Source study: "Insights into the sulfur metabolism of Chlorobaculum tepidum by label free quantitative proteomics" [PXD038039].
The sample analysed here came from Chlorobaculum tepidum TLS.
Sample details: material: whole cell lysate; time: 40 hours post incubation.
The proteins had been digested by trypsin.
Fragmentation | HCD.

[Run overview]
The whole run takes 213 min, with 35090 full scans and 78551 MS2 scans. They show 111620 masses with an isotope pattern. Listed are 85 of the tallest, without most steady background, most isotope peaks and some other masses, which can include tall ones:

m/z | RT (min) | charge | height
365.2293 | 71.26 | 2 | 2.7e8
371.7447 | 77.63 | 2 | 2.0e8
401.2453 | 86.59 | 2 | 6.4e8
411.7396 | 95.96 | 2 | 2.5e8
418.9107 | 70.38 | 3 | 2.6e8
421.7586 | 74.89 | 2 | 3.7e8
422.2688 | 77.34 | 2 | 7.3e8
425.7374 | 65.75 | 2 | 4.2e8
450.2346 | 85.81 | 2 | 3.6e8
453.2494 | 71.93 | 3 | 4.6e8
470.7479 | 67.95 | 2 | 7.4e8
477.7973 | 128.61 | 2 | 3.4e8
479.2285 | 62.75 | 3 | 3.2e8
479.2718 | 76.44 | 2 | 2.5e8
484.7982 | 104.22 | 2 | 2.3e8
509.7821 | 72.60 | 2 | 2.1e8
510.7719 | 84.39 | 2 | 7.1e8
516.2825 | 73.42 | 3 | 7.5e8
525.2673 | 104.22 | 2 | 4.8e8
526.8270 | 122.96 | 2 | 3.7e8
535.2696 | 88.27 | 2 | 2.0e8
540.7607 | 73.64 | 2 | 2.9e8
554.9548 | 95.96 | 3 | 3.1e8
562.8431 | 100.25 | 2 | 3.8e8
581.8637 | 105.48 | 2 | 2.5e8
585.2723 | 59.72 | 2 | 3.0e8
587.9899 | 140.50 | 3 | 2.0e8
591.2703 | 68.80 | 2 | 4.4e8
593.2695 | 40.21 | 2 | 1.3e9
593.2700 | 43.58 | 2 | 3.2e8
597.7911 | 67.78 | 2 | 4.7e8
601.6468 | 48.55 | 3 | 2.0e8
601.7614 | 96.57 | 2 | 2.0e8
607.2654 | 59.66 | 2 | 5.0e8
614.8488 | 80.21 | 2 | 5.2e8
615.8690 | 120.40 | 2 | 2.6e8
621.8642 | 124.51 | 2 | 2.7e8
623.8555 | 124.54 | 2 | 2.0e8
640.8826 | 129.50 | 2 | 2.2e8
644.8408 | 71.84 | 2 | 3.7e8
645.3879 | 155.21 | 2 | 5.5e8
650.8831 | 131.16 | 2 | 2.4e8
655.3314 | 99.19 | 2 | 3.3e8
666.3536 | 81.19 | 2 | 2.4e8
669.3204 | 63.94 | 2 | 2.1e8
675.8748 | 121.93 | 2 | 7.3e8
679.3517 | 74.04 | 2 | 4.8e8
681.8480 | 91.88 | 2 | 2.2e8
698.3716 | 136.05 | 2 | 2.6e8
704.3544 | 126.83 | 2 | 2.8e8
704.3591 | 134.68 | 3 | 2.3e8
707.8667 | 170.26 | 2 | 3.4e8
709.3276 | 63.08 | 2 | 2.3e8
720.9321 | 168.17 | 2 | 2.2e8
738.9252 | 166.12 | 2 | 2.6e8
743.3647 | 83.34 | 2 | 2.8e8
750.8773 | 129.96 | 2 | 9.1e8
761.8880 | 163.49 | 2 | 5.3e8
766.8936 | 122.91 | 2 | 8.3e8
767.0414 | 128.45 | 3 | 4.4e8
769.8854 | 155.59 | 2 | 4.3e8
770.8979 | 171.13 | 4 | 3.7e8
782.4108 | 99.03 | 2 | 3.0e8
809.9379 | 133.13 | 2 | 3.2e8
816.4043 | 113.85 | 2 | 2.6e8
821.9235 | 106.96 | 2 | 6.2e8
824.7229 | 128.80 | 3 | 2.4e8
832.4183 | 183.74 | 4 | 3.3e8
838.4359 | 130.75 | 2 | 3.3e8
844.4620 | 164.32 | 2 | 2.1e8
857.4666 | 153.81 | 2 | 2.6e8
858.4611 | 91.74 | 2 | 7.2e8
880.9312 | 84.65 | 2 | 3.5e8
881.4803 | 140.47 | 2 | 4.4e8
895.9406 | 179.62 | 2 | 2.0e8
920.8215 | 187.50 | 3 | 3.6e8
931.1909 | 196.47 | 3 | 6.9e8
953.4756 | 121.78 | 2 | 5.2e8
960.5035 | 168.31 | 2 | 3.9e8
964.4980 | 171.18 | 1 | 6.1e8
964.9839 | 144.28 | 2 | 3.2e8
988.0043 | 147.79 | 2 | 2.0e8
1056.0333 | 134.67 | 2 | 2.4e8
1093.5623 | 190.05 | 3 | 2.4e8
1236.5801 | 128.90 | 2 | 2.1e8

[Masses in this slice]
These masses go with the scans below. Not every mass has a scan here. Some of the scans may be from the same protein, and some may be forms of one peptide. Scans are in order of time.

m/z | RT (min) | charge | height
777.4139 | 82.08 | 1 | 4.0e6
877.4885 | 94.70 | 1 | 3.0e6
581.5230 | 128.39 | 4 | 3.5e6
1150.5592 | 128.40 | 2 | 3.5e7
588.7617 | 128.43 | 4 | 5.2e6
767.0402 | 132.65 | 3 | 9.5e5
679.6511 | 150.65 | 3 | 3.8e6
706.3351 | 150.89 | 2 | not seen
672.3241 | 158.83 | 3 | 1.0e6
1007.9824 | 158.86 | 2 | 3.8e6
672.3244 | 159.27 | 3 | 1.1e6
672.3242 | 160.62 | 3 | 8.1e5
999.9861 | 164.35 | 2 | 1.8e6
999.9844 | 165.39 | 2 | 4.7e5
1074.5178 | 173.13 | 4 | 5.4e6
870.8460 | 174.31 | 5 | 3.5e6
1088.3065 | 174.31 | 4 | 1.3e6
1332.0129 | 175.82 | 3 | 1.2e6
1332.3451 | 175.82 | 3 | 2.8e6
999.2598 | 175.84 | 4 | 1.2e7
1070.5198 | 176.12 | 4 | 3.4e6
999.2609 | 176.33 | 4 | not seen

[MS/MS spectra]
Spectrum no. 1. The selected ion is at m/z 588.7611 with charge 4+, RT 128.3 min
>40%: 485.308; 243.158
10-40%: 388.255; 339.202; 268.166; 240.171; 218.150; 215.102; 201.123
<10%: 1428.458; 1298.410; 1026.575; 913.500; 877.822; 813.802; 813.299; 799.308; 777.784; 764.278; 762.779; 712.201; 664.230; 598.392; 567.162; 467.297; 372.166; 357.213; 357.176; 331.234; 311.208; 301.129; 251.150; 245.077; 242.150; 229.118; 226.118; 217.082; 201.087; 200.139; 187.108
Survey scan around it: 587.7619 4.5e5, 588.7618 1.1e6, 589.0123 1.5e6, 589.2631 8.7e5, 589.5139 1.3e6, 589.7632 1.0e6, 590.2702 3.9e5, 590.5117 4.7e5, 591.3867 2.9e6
Best match: VDISEDENAYHLDAELPGIAK with an iron(III) ion in place of three protons (+52.911 Da) (unlocalised)
Assignment confidence: good
From: Heat shock protein, HSP20 family (CT0644, Q8KEP2)
Peaks accounted for: 187.11 = a2; 200.14 = y2-H2O; 201.09 = internal AE; 201.12 = y2-NH3; 215.10 = b2; 217.08 = internal DE-CO; 218.15 = y2; 229.12 = internal DI; 242.15 = internal GIA; 243.16 = y5^2; 245.08 = internal DE; 251.15 = internal HL; 268.17 = internal LPG; 301.13 = internal YH; 331.23 = y3; 339.20 = internal PGIA; 372.17 = internal AYH; 388.26 = y4; 485.31 = y5; 598.39 = y6; 712.20 = b6; 777.78 = b13^2; 813.30 = b14^2; 813.80 = b14^2 M+1; 877.82 = b15^2; 913.50 = y9; 1026.58 = y10

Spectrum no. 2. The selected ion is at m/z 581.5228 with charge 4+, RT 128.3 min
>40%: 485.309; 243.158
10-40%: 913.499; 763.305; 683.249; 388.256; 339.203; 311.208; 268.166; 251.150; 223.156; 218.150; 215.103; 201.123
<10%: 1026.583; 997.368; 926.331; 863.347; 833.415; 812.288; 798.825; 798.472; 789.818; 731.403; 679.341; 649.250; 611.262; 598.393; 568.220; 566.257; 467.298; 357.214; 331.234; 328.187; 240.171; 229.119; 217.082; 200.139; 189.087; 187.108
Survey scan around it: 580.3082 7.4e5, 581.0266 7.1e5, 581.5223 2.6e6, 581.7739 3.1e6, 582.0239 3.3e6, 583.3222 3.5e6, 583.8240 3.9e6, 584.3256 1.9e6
Compared with scan 1, the neutral mass is about 28.95 Da lighter. Shared peaks include that scan's y2, y3, y4, y5, y5^2, y6, y9 and y10. Moved by the same mass, divided by the ion's charge: scan 1's b6 to 683.25, b13^2 to 763.31, b14^2 to 798.83, b15^2 to 863.35.
Best match: VDISEDENAYHLDAELPGIAK + an aluminium ion in place of three protons (+23.958 Da) (site open)
Assignment confidence: good
From: Heat shock protein, HSP20 family (CT0644, Q8KEP2)
Peaks accounted for: 187.11 = a2; 200.14 = y2-H2O; 201.12 = y2-NH3; 215.10 = b2; 218.15 = y2; 223.16 = internal HL-CO; 229.12 = internal DI; 243.16 = y5^2; 251.15 = internal HL; 268.17 = internal LPG; 328.19 = b3; 331.23 = y3; 339.20 = internal PGIA; 388.26 = y4; 485.31 = y5; 568.22 = b5; 598.39 = y6; 649.25 = b11^2; 683.25 = b6; 763.31 = b13^2; 789.82 = b14-H2O^2; 798.47 = y8; 798.83 = b14^2; 812.29 = b7; 863.35 = b15^2; 913.50 = y9; 926.33 = b8; 997.37 = b9; 1026.58 = y10

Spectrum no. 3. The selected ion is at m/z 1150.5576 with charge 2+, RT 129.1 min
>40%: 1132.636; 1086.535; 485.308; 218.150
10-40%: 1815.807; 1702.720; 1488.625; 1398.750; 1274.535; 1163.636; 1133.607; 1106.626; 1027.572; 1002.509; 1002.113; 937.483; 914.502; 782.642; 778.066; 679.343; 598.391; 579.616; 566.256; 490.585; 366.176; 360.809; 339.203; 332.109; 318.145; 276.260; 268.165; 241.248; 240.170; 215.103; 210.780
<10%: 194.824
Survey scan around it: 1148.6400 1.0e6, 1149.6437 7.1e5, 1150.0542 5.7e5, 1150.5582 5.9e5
Relative to scan 2, this peptide measures about 22.96 Da lighter. The peaks in common include that scan's b2, y2, y5 and y6.
Best match: VDISEDEN[Deamidated]AYHLDAELPGIAK
Assignment confidence: tentative
Not ruled out: VDISEDENAYHLDAELPGIAK isolated at M+1, tentative
From: Heat shock protein, HSP20 family (CT0644, Q8KEP2)
Peaks accounted for (first sequence): 215.10 = b2; 218.15 = y2; 268.17 = internal LPG; 332.11 = internal SED; 339.20 = internal PGIA; 366.18 = internal HLD; 485.31 = y5; 598.39 = y6; 1163.64 = y11; 1274.54 = b11; 1702.72 = b15; 1815.81 = b16

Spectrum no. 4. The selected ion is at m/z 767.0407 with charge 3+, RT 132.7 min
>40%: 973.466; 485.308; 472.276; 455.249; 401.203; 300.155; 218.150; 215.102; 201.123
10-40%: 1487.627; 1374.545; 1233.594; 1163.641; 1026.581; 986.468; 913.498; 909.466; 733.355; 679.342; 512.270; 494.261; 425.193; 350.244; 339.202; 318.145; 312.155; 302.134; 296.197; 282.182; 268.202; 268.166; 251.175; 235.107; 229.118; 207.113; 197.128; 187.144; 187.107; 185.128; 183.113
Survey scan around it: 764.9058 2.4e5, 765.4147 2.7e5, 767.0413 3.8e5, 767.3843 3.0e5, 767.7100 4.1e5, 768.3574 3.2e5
Compared with scan 2, this peptide measures about 23.96 Da lighter. The peaks in common include scan 2's b2, y2, y5, y9 and y10.
Best match: VDISEDENAYHLDAELPGIAK
Assignment confidence: good
From: Heat shock protein, HSP20 family (CT0644, Q8KEP2)
Peaks accounted for: 187.11 = a2; 201.12 = y2-NH3; 215.10 = b2; 218.15 = y2; 268.17 = internal LPG; 300.16 = internal LDA; 339.20 = internal PGIA; 485.31 = y5; 913.50 = y9; 986.47 = y18^2; 1026.58 = y10; 1163.64 = y11

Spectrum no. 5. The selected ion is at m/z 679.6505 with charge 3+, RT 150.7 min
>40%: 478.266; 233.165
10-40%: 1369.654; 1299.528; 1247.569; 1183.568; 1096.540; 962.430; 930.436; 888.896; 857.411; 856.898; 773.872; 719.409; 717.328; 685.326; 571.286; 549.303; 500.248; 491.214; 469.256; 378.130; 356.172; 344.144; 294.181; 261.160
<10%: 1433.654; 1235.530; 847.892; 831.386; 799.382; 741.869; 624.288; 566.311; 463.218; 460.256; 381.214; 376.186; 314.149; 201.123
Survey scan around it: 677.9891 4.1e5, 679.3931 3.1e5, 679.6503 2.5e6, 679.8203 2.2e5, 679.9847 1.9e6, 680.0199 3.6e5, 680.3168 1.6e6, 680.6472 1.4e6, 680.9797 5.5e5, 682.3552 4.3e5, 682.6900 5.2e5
Best match: none found

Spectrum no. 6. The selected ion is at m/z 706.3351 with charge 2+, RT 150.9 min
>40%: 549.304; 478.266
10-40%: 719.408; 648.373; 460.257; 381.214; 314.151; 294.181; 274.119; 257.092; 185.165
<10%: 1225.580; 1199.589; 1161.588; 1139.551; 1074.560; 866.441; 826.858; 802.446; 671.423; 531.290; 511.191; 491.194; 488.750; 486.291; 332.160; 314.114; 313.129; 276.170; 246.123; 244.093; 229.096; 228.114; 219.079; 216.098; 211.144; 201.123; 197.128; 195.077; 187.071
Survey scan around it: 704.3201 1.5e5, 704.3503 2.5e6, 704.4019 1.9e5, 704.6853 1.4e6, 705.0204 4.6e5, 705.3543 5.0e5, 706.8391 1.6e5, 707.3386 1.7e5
Best match: WSGSQM[Oxidation]AVAPSFK
Assignment confidence: firm
From: Heat shock protein, HSP20 family (CT0644, Q8KEP2)
Peaks accounted for: 216.10 = internal SQ; 219.08 = internal M[Oxidation]A; 246.12 = a2; 274.12 = b2; 276.17 = y2-H2O; 294.18 = y2; 313.13 = b3-H2O; 314.15 = internal PSF-H2O; 332.16 = internal PSF; 381.21 = y3; 460.26 = y4-H2O; 478.27 = y4; 488.75 = y9-H2O^2; 531.29 = y5-H2O; 549.30 = y5; 648.37 = y6; 719.41 = y7; 802.45 = y8-CH4SO; 866.44 = y8; 1074.56 = y11-CH4SO; 1161.59 = y12-CH4SO; 1225.58 = y12

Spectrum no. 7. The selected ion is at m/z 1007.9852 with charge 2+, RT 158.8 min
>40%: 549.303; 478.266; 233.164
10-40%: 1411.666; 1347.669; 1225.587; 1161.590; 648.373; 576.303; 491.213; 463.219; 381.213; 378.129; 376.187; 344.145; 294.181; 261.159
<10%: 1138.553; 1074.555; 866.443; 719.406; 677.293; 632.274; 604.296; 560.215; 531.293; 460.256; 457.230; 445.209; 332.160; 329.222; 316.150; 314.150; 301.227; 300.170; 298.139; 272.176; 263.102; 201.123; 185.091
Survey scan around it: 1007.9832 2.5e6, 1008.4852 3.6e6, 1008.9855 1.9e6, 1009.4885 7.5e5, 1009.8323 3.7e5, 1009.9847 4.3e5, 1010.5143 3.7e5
Against scan 6, this peptide measures about 603.30 Da heavier. Recurring here: scan 6's y2, y3, y4, y5, y6, y7, y8 and y12.
Best match: LFDDIWSGSQM[Oxidation]AVAPSFK
Assignment confidence: firm
From: Heat shock protein, HSP20 family (CT0644, Q8KEP2)
Peaks accounted for: 185.09 = internal PS; 233.16 = a2; 261.16 = b2; 263.10 = internal FD; 272.18 = internal IW-CO; 294.18 = y2; 300.17 = internal IW; 314.15 = internal PSF-H2O; 332.16 = internal PSF; 344.15 = internal DDI; 376.19 = b3; 378.13 = internal FDD; 381.21 = y3; 460.26 = y4-H2O; 463.22 = a4; 478.27 = y4; 491.21 = b4; 531.29 = y5-H2O; 549.30 = y5; 576.30 = a5; 604.30 = b5; 648.37 = y6; 719.41 = y7; 866.44 = y8; 1074.56 = y11-CH4SO; 1138.55 = y11; 1161.59 = y12-CH4SO; 1225.59 = y12; 1347.67 = y13-CH4SO; 1411.67 = y13

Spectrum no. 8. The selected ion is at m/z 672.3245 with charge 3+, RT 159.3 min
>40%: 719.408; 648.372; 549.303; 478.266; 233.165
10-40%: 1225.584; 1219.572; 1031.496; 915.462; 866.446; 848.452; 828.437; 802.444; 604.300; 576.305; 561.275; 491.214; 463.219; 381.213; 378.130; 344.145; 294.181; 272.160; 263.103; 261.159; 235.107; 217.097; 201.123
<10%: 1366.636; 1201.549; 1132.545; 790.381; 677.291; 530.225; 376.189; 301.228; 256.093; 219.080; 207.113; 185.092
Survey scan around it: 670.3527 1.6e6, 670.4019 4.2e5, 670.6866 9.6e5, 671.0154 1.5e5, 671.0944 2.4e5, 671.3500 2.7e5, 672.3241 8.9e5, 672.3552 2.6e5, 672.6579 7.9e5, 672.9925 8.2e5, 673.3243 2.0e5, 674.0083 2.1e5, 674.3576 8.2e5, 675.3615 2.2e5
Same neutral mass as scan 7, in a different charge state. Recurring here: scan 7's y2, y3, y4, y5, y6, y7, y8 and y12.
Best match: LFDDIWSGSQM[Oxidation]AVAPSFK
Assignment confidence: firm
From: Heat shock protein, HSP20 family (CT0644, Q8KEP2)
Peaks accounted for: 185.09 = internal PS; 207.11 = internal SF-CO; 217.10 = internal SF-H2O; 219.08 = internal M[Oxidation]A; 233.17 = a2; 235.11 = internal SF; 261.16 = b2; 263.10 = internal FD; 294.18 = y2; 344.15 = internal DDI; 376.19 = b3; 378.13 = internal FDD; 381.21 = y3; 463.22 = a4; 478.27 = y4; 491.21 = b4; 530.23 = internal DDIW; 549.30 = y5; 576.31 = a5; 604.30 = b5; 648.37 = y6; 719.41 = y7; 790.38 = b6; 802.44 = y8-CH4SO; 866.45 = y8; 1225.58 = y12

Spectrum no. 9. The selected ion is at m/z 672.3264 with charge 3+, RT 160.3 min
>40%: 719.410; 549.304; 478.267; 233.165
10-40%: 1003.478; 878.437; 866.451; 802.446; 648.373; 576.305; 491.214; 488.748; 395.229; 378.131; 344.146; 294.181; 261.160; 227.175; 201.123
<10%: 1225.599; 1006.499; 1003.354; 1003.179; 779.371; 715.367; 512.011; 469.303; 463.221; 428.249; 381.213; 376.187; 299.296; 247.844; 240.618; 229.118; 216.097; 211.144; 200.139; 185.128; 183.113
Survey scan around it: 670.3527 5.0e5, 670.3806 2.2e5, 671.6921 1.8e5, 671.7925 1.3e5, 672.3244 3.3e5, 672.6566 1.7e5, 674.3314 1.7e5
Same neutral mass as scan 7, in a different charge state, but 2 min later. The peaks in common include that scan's y2, y3, y4, y5, y6, y7, y8 and y12.
Best match: LFDDIWSGSQM[Oxidation]AVAPSFK
Assignment confidence: firm
From: Heat shock protein, HSP20 family (CT0644, Q8KEP2)
Peaks accounted for: 201.12 = internal DI-CO; 216.10 = internal SQ; 229.12 = internal DI; 233.17 = a2; 261.16 = b2; 294.18 = y2; 344.15 = internal DDI; 376.19 = b3; 378.13 = internal FDD; 381.21 = y3; 463.22 = a4; 478.27 = y4; 488.75 = y9-H2O^2; 491.21 = b4; 549.30 = y5; 648.37 = y6; 719.41 = y7; 802.45 = y8-CH4SO; 866.45 = y8; 1225.60 = y12

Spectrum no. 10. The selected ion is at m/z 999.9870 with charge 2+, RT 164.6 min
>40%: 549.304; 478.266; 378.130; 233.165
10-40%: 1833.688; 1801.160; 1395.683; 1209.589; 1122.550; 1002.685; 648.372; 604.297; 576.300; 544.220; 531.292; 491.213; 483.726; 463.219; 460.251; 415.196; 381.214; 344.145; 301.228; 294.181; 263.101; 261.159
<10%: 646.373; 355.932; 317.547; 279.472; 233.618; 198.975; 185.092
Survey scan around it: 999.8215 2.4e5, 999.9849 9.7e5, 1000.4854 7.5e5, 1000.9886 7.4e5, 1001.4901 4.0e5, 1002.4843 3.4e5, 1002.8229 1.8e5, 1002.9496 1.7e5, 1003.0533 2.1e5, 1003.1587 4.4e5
Compared with scan 8, this peptide measures about 15.99 Da lighter. Recurring here: that scan's b2, b4, b5, y2, y3, y4, y5 and y6. Moved by the same mass: scan 8's y12 to 1209.59.
Best match: LFDDIWSGSQMAVAPSFK
Assignment confidence: firm
From: Heat shock protein, HSP20 family (CT0644, Q8KEP2)
Peaks accounted for: 185.09 = internal PS; 233.17 = a2; 261.16 = b2; 263.10 = internal FD; 294.18 = y2; 344.15 = internal DDI; 378.13 = internal FDD; 381.21 = y3; 415.20 = internal DIW; 460.25 = y4-H2O; 463.22 = a4; 478.27 = y4; 491.21 = b4; 531.29 = y5-H2O; 549.30 = y5; 576.30 = a5; 604.30 = b5; 648.37 = y6; 1122.55 = y11; 1209.59 = y12; 1395.68 = y13

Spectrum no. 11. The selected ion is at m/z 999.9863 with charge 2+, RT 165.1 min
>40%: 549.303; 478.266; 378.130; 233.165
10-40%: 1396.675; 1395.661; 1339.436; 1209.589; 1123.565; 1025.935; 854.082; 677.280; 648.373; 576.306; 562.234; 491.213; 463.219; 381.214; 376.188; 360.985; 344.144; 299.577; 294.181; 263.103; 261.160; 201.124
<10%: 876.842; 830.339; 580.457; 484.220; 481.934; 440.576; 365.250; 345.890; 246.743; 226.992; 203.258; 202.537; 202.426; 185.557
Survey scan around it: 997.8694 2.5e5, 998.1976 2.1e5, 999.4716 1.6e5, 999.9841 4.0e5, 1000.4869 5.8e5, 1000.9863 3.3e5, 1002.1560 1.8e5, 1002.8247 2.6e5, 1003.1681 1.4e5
The same precursor as scan 10. Recurring here: that scan's b4, y2, y3, y4, y5, y6, y12 and y13.
Best match: LFDDIWSGSQMAVAPSFK
Assignment confidence: firm
From: Heat shock protein, HSP20 family (CT0644, Q8KEP2)
Peaks accounted for: 233.17 = a2; 261.16 = b2; 263.10 = internal FD; 294.18 = y2; 344.14 = internal DDI; 376.19 = b3; 378.13 = internal FDD; 381.21 = y3; 463.22 = a4; 478.27 = y4; 491.21 = b4; 549.30 = y5; 648.37 = y6; 1209.59 = y12; 1395.66 = y13; 1396.68 = y13 M+1

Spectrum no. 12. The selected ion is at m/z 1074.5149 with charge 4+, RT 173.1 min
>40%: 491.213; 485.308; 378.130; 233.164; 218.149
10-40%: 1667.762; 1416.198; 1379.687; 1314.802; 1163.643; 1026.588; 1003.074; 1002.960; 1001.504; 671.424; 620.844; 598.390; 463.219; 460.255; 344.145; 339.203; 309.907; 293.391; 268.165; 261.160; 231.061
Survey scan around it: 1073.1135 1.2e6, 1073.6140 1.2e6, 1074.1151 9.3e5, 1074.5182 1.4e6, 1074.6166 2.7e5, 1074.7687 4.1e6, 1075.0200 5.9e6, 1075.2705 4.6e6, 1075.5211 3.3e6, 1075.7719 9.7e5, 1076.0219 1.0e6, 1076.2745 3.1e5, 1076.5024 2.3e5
Against scan 4, the neutral mass is about 1995.93 Da heavier. The peaks in common include that scan's y2, y5, y10 and y11.
Best match: LFDDIWSGSQM[Oxidation]AVAPSFKVDISEDENAYHLDAELPGIAK
Assignment confidence: tentative
From: Heat shock protein, HSP20 family (CT0644, Q8KEP2), if the peptide is right
Peaks accounted for: 218.15 = y2; 231.06 = internal DD; 233.16 = a2; 261.16 = b2; 268.17 = internal VAP; 339.20 = internal AVAP; 344.15 = internal DDI; 378.13 = internal FDD; 460.26 = internal PSFK; 463.22 = a4; 485.31 = y5; 491.21 = b4; 598.39 = y6; 1026.59 = y10; 1163.64 = y11; 1379.69 = y25^2

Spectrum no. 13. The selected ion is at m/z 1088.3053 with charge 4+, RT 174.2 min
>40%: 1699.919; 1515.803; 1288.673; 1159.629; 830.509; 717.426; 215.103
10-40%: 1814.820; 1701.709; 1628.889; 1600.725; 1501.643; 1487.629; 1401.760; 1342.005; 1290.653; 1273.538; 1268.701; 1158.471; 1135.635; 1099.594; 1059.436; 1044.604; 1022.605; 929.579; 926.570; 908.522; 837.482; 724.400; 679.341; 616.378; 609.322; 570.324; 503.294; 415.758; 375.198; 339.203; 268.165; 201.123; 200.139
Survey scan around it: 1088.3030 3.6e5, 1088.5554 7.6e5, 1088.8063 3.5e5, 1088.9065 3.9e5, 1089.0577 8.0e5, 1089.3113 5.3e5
Best match: VDISEDENAYHLDAELPGIAKEQIALNIEDDVLTIKAER
Assignment confidence: firm
From: Heat shock protein, HSP20 family (CT0644, Q8KEP2)
Peaks accounted for: 200.14 = internal AK; 201.12 = internal IS; 215.10 = b2; 268.17 = internal LPG; 339.20 = internal PGIA; 375.20 = y3; 415.76 = y7^2; 503.29 = y4; 616.38 = y5; 717.43 = y6; 830.51 = y7; 929.58 = y8; 1044.60 = y9; 1099.59 = y19^2; 1159.63 = y10; 1268.70 = y23^2; 1273.54 = b11; 1288.67 = y11; 1401.76 = y12; 1501.64 = b13; 1515.80 = y13; 1628.89 = y14; 1699.92 = y15; 1701.71 = b15; 1814.82 = b16

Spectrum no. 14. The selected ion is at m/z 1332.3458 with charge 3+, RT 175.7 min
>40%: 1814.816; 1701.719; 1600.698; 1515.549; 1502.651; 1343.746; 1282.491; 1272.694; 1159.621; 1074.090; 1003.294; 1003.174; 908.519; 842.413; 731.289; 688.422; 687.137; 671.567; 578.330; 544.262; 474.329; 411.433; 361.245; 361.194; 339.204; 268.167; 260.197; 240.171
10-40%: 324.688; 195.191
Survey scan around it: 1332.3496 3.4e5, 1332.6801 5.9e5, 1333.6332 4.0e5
Best match: VDISEDENAYHLDAELPGIAKEQIALNIEDDVLTIK isolated at M+1
Assignment confidence: good
From: Heat shock protein, HSP20 family (CT0644, Q8KEP2)
Peaks accounted for: 260.20 = y2; 268.17 = internal LPG; 339.20 = internal PGIA; 361.25 = y3; 474.33 = y4; 544.26 = b5; 688.42 = y6; 1159.62 = y10; 1272.69 = y11; 1343.75 = y12; 1701.72 = b15; 1814.82 = b16

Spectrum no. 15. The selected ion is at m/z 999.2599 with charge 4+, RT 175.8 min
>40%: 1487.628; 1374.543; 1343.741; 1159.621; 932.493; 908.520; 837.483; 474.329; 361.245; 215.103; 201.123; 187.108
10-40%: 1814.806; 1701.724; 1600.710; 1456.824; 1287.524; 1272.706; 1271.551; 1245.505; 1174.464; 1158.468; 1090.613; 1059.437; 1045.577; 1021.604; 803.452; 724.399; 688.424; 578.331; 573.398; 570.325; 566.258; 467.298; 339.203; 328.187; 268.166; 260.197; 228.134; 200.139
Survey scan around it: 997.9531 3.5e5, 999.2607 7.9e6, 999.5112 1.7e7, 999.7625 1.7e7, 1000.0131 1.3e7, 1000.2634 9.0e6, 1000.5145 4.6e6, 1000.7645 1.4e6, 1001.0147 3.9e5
Against scan 13, the neutral mass is about 356.18 Da lighter. Recurring here: that scan's b2, b15 and b16. Moved by the same mass: that scan's y5 to 260.20 (y2 here), y6 to 361.25 (y3 here), y7 to 474.33 (y4 here), y8 to 573.40 (y5 here), y9 to 688.42 (y6 here).
Best match: VDISEDENAYHLDAELPGIAKEQIALNIEDDVLTIK
Assignment confidence: good
From: Heat shock protein, HSP20 family (CT0644, Q8KEP2)
Peaks accounted for: 187.11 = a2; 200.14 = internal AK; 201.12 = internal IS; 215.10 = b2; 228.13 = internal LN; 260.20 = y2; 268.17 = internal LPG; 328.19 = b3; 339.20 = internal PGIA; 361.25 = y3; 467.30 = internal PGIAK; 474.33 = y4; 573.40 = y5; 688.42 = y6; 803.45 = y7; 932.49 = y8; 1045.58 = y9; 1090.61 = y20^2; 1159.62 = y10; 1272.71 = y11; 1343.74 = y12; 1456.82 = y13; 1701.72 = b15; 1814.81 = b16

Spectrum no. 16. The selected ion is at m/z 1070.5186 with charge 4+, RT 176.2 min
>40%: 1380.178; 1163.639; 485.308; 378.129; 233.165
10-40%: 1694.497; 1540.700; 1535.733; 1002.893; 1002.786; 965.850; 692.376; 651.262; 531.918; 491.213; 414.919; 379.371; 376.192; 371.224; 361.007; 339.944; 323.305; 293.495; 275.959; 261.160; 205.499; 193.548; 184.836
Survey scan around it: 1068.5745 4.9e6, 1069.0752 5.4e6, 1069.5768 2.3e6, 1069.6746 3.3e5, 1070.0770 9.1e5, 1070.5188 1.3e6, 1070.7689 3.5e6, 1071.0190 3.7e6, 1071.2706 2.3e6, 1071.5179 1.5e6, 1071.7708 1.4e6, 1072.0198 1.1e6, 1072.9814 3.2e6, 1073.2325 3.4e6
Against scan 11, this peptide measures about 2280.09 Da heavier. The peaks in common include scan 11's b2, b3 and b4.
Best match: LFDDIWSGSQMAVAPSFKVDISEDENAYHLDAELPGIAK
Assignment confidence: tentative
From: Heat shock protein, HSP20 family (CT0644, Q8KEP2), if the peptide is right
Peaks accounted for: 233.17 = a2; 261.16 = b2; 371.22 = y4-NH3; 376.19 = b3; 378.13 = internal FDD; 485.31 = y5; 491.21 = b4; 1163.64 = y11

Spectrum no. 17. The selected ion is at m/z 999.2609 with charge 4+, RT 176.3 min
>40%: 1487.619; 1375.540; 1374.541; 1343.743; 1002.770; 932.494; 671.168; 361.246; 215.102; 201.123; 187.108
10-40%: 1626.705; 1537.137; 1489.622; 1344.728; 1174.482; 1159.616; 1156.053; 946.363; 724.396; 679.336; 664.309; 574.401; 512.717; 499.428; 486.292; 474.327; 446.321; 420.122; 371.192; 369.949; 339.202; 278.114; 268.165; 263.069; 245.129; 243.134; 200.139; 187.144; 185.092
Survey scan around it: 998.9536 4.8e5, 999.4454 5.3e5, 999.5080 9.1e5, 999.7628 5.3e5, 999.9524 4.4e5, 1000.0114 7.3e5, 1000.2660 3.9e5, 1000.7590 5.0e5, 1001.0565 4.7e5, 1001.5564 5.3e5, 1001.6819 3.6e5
Same precursor as scan 15. Shared peaks include scan 15's b2, y3, y4, y8, y10 and y12.
Best match: VDISEDENAYHLDAELPGIAKEQIALNIEDDVLTIK
Assignment confidence: tentative
From: Heat shock protein, HSP20 family (CT0644, Q8KEP2), if the peptide is right
Peaks accounted for: 187.11 = a2; 215.10 = b2; 268.17 = internal LPG; 339.20 = internal PGIA; 361.25 = y3; 371.19 = internal EQI; 474.33 = y4; 932.49 = y8; 1159.62 = y10; 1343.74 = y12

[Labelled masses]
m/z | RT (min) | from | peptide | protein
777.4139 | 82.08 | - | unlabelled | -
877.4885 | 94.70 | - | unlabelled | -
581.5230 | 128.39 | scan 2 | VDISEDENAYHLDAELPGIAK with an aluminium ion in place of three protons (+23.958 Da); the site is not settled | Heat shock protein, HSP20 family (Q8KEP2)
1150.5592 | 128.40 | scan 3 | VDISEDEN[Deamidated]AYHLDAELPGIAK (uncertain) | Heat shock protein, HSP20 family (Q8KEP2)
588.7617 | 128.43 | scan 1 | VDISEDENAYHLDAELPGIAK and an iron(III) ion in place of three protons (+52.911 Da), position not fixed by the fragments | Heat shock protein, HSP20 family (Q8KEP2)
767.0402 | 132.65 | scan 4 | VDISEDENAYHLDAELPGIAK | Heat shock protein, HSP20 family (Q8KEP2)
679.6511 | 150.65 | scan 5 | unlabelled | -
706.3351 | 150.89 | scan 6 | WSGSQM[Oxidation]AVAPSFK | Heat shock protein, HSP20 family (Q8KEP2)
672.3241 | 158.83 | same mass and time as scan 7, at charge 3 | LFDDIWSGSQM[Oxidation]AVAPSFK | Heat shock protein, HSP20 family (Q8KEP2)
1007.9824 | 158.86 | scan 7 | LFDDIWSGSQM[Oxidation]AVAPSFK | Heat shock protein, HSP20 family (Q8KEP2)
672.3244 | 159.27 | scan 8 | LFDDIWSGSQM[Oxidation]AVAPSFK | Heat shock protein, HSP20 family (Q8KEP2)
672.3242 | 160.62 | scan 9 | LFDDIWSGSQM[Oxidation]AVAPSFK | Heat shock protein, HSP20 family (Q8KEP2)
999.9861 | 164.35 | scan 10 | LFDDIWSGSQMAVAPSFK | Heat shock protein, HSP20 family (Q8KEP2)
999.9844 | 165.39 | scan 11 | LFDDIWSGSQMAVAPSFK | Heat shock protein, HSP20 family (Q8KEP2)
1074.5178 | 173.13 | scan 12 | LFDDIWSGSQM[Oxidation]AVAPSFKVDISEDENAYHLDAELPGIAK (uncertain) | Heat shock protein, HSP20 family (Q8KEP2), if the peptide is right
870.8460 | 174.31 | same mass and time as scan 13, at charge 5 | VDISEDENAYHLDAELPGIAKEQIALNIEDDVLTIKAER | Heat shock protein, HSP20 family (Q8KEP2)
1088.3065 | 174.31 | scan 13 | VDISEDENAYHLDAELPGIAKEQIALNIEDDVLTIKAER | Heat shock protein, HSP20 family (Q8KEP2)
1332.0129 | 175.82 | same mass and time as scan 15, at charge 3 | VDISEDENAYHLDAELPGIAKEQIALNIEDDVLTIK | Heat shock protein, HSP20 family (Q8KEP2)
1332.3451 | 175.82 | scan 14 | VDISEDENAYHLDAELPGIAKEQIALNIEDDVLTIK isolated at M+1 | Heat shock protein, HSP20 family (Q8KEP2)
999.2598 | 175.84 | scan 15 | VDISEDENAYHLDAELPGIAKEQIALNIEDDVLTIK | Heat shock protein, HSP20 family (Q8KEP2)
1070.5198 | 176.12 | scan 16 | LFDDIWSGSQMAVAPSFKVDISEDENAYHLDAELPGIAK (uncertain) | Heat shock protein, HSP20 family (Q8KEP2), if the peptide is right
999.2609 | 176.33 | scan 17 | VDISEDENAYHLDAELPGIAKEQIALNIEDDVLTIK (uncertain) | Heat shock protein, HSP20 family (Q8KEP2), if the peptide is right

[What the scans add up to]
- Scans 1, 2, 3, 4, 6, 7, 8, 9, 10, 11, 13, 14 and 15: 5 peptides of Heat shock protein, HSP20 family (CT0644, Q8KEP2). These scans cover residues 12-68 of its 132 residues. Scans 12, 16 and 17 may belong here too.